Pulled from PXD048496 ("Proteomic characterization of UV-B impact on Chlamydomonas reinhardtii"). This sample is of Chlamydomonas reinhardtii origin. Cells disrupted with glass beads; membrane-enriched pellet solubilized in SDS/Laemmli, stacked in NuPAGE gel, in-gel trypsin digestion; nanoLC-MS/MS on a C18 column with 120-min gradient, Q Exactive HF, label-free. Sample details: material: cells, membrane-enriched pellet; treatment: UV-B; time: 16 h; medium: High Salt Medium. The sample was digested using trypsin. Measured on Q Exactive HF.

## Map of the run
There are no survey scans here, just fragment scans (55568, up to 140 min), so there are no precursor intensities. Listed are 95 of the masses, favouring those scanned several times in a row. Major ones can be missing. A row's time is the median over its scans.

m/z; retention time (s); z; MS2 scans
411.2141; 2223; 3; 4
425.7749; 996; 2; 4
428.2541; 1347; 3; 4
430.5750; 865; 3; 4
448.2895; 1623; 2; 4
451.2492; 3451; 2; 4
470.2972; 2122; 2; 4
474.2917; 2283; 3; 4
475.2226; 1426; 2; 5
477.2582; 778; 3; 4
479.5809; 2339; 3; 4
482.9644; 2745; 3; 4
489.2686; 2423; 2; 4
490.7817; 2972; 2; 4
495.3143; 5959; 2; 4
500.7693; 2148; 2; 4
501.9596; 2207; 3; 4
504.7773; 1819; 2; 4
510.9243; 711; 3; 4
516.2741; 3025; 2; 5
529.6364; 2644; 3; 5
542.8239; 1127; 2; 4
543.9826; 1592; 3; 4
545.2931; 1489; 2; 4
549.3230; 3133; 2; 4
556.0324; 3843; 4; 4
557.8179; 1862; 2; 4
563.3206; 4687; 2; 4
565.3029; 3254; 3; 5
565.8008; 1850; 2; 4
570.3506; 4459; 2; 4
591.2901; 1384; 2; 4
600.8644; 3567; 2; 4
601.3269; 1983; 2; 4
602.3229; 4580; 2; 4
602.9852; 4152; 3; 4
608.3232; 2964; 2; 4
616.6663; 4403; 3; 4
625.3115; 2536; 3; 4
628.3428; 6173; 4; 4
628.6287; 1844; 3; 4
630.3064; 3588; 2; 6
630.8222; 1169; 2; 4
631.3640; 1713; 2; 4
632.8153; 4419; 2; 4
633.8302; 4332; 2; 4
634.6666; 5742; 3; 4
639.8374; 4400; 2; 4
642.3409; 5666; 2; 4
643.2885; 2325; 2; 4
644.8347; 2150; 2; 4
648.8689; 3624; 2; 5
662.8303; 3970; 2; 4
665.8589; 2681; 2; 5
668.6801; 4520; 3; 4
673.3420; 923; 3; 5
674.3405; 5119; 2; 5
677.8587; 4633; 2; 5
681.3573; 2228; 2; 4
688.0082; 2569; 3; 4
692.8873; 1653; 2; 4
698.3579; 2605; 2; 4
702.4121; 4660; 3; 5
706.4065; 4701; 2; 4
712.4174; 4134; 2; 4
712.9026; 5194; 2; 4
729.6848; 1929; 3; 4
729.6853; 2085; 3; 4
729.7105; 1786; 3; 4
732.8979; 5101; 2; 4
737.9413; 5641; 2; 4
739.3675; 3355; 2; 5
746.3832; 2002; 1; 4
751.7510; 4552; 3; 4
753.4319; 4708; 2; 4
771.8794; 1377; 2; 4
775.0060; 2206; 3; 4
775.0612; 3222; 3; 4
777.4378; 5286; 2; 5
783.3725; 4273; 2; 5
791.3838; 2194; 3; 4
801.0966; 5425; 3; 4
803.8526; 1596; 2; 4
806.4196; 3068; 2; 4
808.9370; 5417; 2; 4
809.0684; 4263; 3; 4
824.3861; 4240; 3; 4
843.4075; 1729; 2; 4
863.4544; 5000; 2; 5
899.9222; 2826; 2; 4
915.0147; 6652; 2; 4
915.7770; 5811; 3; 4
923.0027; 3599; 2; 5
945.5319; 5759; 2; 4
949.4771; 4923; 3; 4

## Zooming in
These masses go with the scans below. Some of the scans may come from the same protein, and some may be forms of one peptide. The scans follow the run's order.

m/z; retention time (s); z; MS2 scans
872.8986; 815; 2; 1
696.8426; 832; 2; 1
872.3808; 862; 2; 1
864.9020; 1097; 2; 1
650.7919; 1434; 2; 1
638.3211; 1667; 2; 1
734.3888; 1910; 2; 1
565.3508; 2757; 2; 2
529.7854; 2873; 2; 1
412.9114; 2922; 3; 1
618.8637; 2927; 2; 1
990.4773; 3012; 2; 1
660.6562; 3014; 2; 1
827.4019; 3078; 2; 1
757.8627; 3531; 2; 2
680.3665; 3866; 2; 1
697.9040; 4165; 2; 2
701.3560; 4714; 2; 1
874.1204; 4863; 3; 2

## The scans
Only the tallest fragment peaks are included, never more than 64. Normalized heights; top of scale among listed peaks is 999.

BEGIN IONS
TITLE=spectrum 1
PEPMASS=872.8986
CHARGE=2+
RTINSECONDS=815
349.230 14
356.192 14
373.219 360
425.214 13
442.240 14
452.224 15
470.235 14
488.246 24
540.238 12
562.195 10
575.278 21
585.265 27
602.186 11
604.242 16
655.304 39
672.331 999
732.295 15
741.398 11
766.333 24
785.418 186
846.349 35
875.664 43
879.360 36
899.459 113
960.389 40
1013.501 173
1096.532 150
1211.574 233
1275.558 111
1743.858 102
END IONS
Peak assignments:
  356.192 y3-NH3
  373.219 y3
  442.240 a7
  452.224 b7-H2O
  470.235 b7
  488.246 y4
  575.278 y5
  585.265 b8
  655.304 y6-NH3
  672.331 y6
  732.295 b9
  785.418 y7
  846.349 b10
  899.459 y8
  960.389 b11
  1013.501 y9
  1096.532 y10-CH4SO
  1275.558 y11
Top candidate: LGGGGGADM[+15.9949]NNLPSDPTR
Estimated confidence: 99%

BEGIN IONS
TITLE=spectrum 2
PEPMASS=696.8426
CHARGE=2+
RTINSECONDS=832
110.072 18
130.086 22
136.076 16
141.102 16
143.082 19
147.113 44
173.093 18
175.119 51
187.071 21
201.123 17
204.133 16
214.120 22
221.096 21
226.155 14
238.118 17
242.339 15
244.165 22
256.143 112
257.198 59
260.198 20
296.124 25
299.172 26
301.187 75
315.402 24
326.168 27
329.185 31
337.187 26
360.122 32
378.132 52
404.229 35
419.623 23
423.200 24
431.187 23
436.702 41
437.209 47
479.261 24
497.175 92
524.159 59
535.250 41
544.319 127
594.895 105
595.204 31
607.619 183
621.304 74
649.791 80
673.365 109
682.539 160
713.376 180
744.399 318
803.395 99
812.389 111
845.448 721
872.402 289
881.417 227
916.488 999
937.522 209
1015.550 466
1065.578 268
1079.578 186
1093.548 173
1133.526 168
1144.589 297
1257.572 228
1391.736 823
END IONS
Peak assignments:
  173.093 internal-AT
  175.119 y1
  187.071 internal-EG
  214.120 internal-VN
  221.096 a2
  337.187 y6(2+)
  360.122 b3-H2O
  378.132 b3
  544.319 y5
  673.365 y6
  744.399 y7
  845.448 y8
  916.488 y9
  1015.550 y10
  1144.589 y11
Top candidate: M[+15.9949]TEVATAEGVNVR
Estimated confidence: 99%

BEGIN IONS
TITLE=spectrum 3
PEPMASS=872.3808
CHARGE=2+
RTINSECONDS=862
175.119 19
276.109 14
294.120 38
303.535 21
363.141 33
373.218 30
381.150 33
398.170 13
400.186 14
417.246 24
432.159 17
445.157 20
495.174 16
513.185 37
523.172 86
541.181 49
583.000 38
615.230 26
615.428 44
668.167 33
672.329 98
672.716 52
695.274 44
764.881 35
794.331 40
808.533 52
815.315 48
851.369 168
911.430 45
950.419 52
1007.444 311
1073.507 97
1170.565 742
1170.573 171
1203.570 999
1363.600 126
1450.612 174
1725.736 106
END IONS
Peak assignments:
  175.119 y1
  276.109 b3-H2O
  294.120 b3
  363.141 b4-H2O
  381.150 b4
  513.185 a5
  523.172 b5-H2O
  541.181 b5
  695.274 y6
  794.331 b8
  851.369 y8
  950.419 b10
  1007.444 y10
  1203.570 y12
  1363.600 y13
Top candidate: [+27.9949]-HGASC[+57.0215]PVGVGVSC[+57.0215]SADR
Estimated confidence: 85%

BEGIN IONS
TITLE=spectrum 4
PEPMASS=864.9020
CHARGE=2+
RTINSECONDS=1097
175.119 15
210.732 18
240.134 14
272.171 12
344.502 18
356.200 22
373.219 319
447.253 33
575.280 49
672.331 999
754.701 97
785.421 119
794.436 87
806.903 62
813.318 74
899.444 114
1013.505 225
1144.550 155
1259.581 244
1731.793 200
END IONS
Compared with scan 1, the neutral mass is about 15.99 Da lighter. Recurring here: scan 1's y3, y5, y6, y7, y8 and y9. Shifted by that mass: that scan's y11 to 1259.581.
Peak assignments:
  175.119 y1
  356.200 y3-NH3
  373.219 y3
  575.280 y5
  672.331 y6
  785.421 y7
  813.318 b10-NH3
  899.444 y8
  1013.505 y9
  1144.550 y10
  1259.581 y11
Top candidate: LGGGGGADMNNLPSDPTR
Estimated confidence: 99%

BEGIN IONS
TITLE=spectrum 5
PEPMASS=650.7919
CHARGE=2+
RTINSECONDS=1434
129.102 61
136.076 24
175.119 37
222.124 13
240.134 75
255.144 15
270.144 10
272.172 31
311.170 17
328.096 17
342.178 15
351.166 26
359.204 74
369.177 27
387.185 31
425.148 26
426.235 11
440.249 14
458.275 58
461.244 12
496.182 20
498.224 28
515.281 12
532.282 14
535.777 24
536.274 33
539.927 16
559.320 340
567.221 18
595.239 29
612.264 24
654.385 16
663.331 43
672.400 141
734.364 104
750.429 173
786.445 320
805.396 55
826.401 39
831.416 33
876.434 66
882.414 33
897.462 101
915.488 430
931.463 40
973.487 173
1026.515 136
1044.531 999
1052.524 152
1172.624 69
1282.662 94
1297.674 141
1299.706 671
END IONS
Peak assignments:
  175.119 y1
  328.096 b3
  425.148 b4
  461.244 y4
  496.182 b5
  532.282 y5
  535.777 y11(2+)
  567.221 b6
  663.331 y6
  734.364 y7
  805.396 y8
  876.434 y9
  973.487 y10
  1052.524 y11-H2O
Top candidate: C[+39.9949]SPPAAAMATANR
Estimated confidence: 40%

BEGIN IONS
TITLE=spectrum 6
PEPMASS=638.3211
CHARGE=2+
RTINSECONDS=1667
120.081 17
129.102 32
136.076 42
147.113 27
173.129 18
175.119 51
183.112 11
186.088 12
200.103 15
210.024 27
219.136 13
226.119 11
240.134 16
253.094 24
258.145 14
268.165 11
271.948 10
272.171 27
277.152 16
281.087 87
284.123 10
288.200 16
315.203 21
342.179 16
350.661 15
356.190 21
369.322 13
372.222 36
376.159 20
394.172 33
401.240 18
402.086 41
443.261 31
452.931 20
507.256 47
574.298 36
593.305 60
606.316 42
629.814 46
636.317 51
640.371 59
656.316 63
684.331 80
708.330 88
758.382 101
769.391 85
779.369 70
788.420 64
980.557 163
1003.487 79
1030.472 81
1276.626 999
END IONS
Peak assignments:
  129.102 y1-H2O
  136.076 Y immonium
  147.113 y1
  253.094 a2
  281.087 b2
  315.203 y3
  372.222 y4
  376.159 b3-H2O
  394.172 b3
  443.261 y5
  507.256 b4
  629.814 parent-NH3(2+)
  769.391 y7
Top candidate: [+27.9949]-DHIIYYAGPAK
Estimated confidence: 85%

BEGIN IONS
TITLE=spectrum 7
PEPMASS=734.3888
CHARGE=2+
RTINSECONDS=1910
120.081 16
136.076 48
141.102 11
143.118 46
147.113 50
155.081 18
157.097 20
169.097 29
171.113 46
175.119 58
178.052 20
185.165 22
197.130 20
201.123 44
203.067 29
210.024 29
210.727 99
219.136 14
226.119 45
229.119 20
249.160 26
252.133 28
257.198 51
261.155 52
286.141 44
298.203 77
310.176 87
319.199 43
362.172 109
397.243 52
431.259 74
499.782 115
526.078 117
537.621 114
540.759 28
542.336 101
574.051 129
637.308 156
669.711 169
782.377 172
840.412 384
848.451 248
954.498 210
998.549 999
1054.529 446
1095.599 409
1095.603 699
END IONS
Peak assignments:
  143.118 a2
  147.113 y1
  171.113 b2
  252.133 internal-PPG
  286.141 b3
  319.199 y3
  499.782 y10(2+)
  998.549 y10
  1095.603 y11
Top candidate: AVDSPPGPLDSIATK
Estimated confidence: 90%

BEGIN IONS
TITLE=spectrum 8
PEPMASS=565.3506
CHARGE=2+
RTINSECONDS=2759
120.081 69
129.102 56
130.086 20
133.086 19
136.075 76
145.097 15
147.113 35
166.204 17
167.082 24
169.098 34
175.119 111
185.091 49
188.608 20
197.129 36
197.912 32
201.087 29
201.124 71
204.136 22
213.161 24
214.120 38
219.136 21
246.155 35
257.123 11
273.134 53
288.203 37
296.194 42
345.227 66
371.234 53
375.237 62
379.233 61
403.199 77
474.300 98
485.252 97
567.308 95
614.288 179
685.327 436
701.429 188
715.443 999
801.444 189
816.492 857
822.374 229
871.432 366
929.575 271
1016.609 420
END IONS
Peak assignments:
  175.119 y1
  201.124 b2
  213.161 internal-LV
  246.155 y2
  296.194 b3-H2O
  345.227 y3
  715.443 y7
  816.492 y8
  929.575 y9
  1016.609 y10
Top candidate: LSLTGTLVVAR
Estimated confidence: 99%

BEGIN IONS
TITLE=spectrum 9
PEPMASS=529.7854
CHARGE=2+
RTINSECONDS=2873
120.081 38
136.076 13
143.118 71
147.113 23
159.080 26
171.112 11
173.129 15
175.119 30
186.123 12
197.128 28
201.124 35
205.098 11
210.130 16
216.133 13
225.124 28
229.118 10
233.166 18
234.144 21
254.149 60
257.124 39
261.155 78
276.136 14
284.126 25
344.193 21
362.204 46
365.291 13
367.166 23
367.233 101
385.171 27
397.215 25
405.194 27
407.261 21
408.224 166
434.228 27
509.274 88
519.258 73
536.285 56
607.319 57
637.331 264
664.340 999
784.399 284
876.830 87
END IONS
Peak assignments:
  120.081 F immonium
  143.118 internal-LG-CO
  147.113 y1
  171.112 internal-LG
  186.123 y2-H2O
  197.128 a2
  205.098 internal-FG
  225.124 b2
  254.149 a3
  257.124 internal-GAQ
  261.155 y3
  276.136 internal-QF
  408.224 y4
  519.258 y5-NH3
  536.285 y5
  607.319 y6
  664.340 y7
Top candidate: [-17.0265]-QLGIGAQFGGK
Estimated confidence: 99%
Probably mixed in: ASLFGAFGASK/2 at m/z 528.28, with y2 234.144, y4 362.204, y5 509.274, y7 637.331, y8 784.399

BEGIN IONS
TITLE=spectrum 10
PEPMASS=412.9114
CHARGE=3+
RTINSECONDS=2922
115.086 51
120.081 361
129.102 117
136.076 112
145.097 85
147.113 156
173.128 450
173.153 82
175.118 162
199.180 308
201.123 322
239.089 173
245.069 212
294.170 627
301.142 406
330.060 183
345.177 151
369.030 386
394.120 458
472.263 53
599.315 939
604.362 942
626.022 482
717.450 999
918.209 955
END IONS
Peak assignments:
  120.081 F immonium
  129.102 y1-H2O
  147.113 y1
  173.128 a2
  201.123 b2
  294.170 y5-NH3(2+)
  345.177 internal-TDK
  604.362 y5
  717.450 y6
Top candidate: SLTAFLTDKIK
Estimated confidence: 90%

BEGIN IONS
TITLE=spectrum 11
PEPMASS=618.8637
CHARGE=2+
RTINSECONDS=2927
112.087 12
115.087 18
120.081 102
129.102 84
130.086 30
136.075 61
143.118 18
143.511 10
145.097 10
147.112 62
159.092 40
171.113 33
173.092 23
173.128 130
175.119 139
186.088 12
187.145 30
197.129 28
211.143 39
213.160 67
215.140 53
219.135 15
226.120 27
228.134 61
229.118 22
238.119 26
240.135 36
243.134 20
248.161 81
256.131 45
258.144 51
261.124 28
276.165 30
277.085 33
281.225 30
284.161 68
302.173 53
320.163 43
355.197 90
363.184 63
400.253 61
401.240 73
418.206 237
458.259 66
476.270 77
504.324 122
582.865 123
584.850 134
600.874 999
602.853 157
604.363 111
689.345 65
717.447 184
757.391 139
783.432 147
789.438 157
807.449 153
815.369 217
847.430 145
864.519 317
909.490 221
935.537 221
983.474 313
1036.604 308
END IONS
The same neutral mass as scan 10, at another charge and at about the same time. The peaks in common include scan 10's y1, y5 and y6.
Peak assignments:
  120.081 F immonium
  129.102 y1-H2O
  130.086 y1-NH3
  147.112 y1
  173.128 a2
  284.161 b3-H2O
  302.173 b3
  355.197 b4-H2O
  458.259 internal-LTDK
  604.363 y5
  717.447 y6
  864.519 y7
  1036.604 y9
Top candidate: SLTAFLTDKIK
Estimated confidence: 99%

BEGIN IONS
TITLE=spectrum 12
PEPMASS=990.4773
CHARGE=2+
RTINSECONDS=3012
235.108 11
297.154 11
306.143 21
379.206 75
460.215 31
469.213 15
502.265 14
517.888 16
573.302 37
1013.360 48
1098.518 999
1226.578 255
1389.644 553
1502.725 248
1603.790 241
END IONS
Peak assignments:
  235.108 b2
  306.143 b3
  379.206 y3
  460.215 b5-H2O
  502.265 internal-LYQP
  573.302 b6-H2O
  1098.518 y10
  1226.578 y11
  1389.644 y12
  1502.725 y13
  1603.790 y14
Top candidate: YAAATLYQPGVTYSDGFR
Estimated confidence: 90%

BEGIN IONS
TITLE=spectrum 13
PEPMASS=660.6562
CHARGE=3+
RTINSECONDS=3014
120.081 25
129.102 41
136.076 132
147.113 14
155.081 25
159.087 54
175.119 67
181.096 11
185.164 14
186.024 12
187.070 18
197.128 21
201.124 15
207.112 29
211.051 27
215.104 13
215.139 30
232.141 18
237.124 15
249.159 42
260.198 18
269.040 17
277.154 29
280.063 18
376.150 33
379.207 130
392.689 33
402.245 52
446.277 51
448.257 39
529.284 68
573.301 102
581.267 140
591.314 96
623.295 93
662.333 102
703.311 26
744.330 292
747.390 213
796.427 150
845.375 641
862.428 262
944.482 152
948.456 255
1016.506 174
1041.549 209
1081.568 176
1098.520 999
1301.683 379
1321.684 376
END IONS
Peak assignments:
  120.081 F immonium
  136.076 Y immonium
  155.081 internal-PG
  175.119 y1
  197.128 internal-TL-H2O
  201.124 internal-VT
  207.112 a2
  215.139 internal-TL
  249.159 internal-LY-CO
  277.154 internal-LY
  379.207 y3
  573.301 b6-H2O
  581.267 y5
  591.314 b6
  744.330 y6
  845.375 y7
  1098.520 y10
Top candidate: YAAATLYQPGVTYSDGFR
Estimated confidence: 90%

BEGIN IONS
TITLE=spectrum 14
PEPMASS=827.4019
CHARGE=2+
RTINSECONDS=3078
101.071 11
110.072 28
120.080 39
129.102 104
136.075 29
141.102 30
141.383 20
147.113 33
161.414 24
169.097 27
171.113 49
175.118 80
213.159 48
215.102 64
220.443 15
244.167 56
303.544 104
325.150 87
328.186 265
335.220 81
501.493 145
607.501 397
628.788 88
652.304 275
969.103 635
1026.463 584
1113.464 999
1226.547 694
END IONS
Peak assignments: none
Top candidate: not identified

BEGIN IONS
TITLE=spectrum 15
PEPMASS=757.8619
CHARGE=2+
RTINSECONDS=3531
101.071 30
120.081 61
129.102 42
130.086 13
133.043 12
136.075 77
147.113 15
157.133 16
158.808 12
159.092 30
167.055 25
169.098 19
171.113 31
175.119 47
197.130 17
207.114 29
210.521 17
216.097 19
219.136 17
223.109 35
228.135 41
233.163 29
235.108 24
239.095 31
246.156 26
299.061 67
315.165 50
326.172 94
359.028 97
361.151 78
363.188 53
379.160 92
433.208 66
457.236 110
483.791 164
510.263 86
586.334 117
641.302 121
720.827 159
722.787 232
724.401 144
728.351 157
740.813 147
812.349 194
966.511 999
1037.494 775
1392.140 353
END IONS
Peak assignments:
  101.071 Q immonium
  120.081 F immonium
  129.102 y1-H2O
  130.086 y1-NH3
  136.075 Y immonium
  147.113 y1
  223.109 a2
  315.165 internal-SQV
  326.172 internal-PLD
  361.151 b3-H2O
  363.188 y3
  379.160 b3
  510.263 y4
  641.302 y5
  1037.494 y9
Top candidate: YSQVAPLDMFSEK
Estimated confidence: 99%

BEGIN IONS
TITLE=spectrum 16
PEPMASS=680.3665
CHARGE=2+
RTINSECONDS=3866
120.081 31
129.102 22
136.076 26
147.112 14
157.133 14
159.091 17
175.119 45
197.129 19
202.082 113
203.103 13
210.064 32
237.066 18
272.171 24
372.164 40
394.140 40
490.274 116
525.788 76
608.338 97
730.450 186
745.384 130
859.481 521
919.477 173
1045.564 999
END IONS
Peak assignments:
  159.091 W immonium
  175.119 y1
  202.082 b2
  730.450 y6
  859.481 y7
  1045.564 y8
Top candidate: SNIWETELIVR
Estimated confidence: 99%

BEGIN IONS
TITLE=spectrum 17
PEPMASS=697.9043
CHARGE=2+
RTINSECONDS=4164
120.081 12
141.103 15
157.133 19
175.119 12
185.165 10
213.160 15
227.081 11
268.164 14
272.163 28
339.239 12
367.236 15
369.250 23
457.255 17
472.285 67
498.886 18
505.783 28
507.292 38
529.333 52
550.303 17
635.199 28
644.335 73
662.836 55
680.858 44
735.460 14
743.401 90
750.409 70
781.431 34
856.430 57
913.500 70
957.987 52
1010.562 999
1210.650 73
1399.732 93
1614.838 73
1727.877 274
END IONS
Peak assignments:
  157.133 a2
  175.119 y1
  185.165 internal-IV-CO
  213.160 internal-IV
  268.164 internal-IPG
  272.163 b3
  367.236 b4-H2O
  457.255 y9(2+)
  472.285 y4
  505.783 y10(2+)
  644.335 y6
  743.401 y7
  913.500 y9
  1010.562 b11
Top candidate: ALSIPGIVGDSPLR
Estimated confidence: 99%

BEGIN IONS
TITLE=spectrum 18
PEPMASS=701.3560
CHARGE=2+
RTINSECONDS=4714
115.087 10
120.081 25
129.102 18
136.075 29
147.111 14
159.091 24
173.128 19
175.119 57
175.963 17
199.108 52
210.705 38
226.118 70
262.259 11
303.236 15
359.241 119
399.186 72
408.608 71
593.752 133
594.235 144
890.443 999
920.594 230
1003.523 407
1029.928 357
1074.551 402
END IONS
Peak assignments:
  175.119 y1
  199.108 b2
  359.241 y3
  399.186 b4
  890.443 y8
  1003.523 y9
  1074.551 y10
Top candidate: TPEALGDMLDALR
Estimated confidence: 99%

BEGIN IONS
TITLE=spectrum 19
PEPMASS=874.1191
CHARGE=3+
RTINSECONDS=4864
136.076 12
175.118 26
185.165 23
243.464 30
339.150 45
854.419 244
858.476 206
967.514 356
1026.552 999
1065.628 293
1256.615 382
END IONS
Peak assignments:
  175.118 y1
  185.165 a2
  854.419 b8
  858.476 y7
  967.514 b9
  1026.552 y9
  1256.615 y11
Top candidate: LVDPETQALVLNADDPAAEQLLER
Estimated confidence: 90%

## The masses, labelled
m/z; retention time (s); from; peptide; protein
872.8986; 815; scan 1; LGGGGGADM[+15.9949]NNLPSDPTR; Uncharacterized protein (A8IVH2)
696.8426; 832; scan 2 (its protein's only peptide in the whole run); M[+15.9949]TEVATAEGVNVR; Adenosine kinase (A0A2K3DZ72) (rests on one peptide)
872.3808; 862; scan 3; [+27.9949]-HGASC[+57.0215]PVGVGVSC[+57.0215]SADR; fumarate hydratase (A8HYA9)
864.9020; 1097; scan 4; LGGGGGADMNNLPSDPTR; Uncharacterized protein (A8IVH2)
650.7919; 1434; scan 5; C[+39.9949]SPPAAAMATANR (only a guess); Uncharacterized protein (A8IVH2), if the peptide is right
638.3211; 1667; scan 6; [+27.9949]-DHIIYYAGPAK; fumarate hydratase (A8HYA9)
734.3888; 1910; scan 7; AVDSPPGPLDSIATK; Uncharacterized protein (A8IVH2)
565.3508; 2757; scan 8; LSLTGTLVVAR; fumarate hydratase (A8HYA9)
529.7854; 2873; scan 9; [-17.0265]-QLGIGAQFGGK; fumarate hydratase (A8HYA9)
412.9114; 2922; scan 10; SLTAFLTDKIK; fumarate hydratase (A8HYA9)
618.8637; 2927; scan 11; SLTAFLTDKIK; fumarate hydratase (A8HYA9)
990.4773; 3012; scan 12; YAAATLYQPGVTYSDGFR; Uncharacterized protein (A8IVH2)
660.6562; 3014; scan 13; YAAATLYQPGVTYSDGFR; Uncharacterized protein (A8IVH2)
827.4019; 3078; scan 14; unassigned; -
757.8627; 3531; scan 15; YSQVAPLDMFSEK; fumarate hydratase (A8HYA9)
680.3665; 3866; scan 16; SNIWETELIVR; Mur ligase central domain-containing protein (A0A2K3D404)
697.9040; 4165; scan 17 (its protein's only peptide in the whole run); ALSIPGIVGDSPLR; GDT1 family protein (A0A2K3E0S4) (rests on one peptide)
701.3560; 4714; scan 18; TPEALGDMLDALR; Mur ligase central domain-containing protein (A0A2K3D404)
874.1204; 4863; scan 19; LVDPETQALVLNADDPAAEQLLER; Mur ligase central domain-containing protein (A0A2K3D404)

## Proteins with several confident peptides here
- Scans 1, 4, 7, 12 and 13: 3 peptides of Uncharacterized protein (CHLRE_12g536800v5, A8IVH2). These scans cover residues 42-56, 93-110 and 225-242 of its 280 residues. Scan 5 may belong here too.
- Scans 3, 6, 8, 9, 10, 11 and 15: 6 peptides of fumarate hydratase (CHLRE_06g254400v5, A8HYA9). These scans cover residues 195-207, 256-266, 331-341, 355-371, 432-442 and 465-475 of its 589 residues.
- Scans 16, 18 and 19: 3 peptides of Mur ligase central domain-containing protein (CHLRE_12g519900v5, A0A2K3D404). These scans cover residues 457-480, 506-516 and 585-597 of its 803 residues.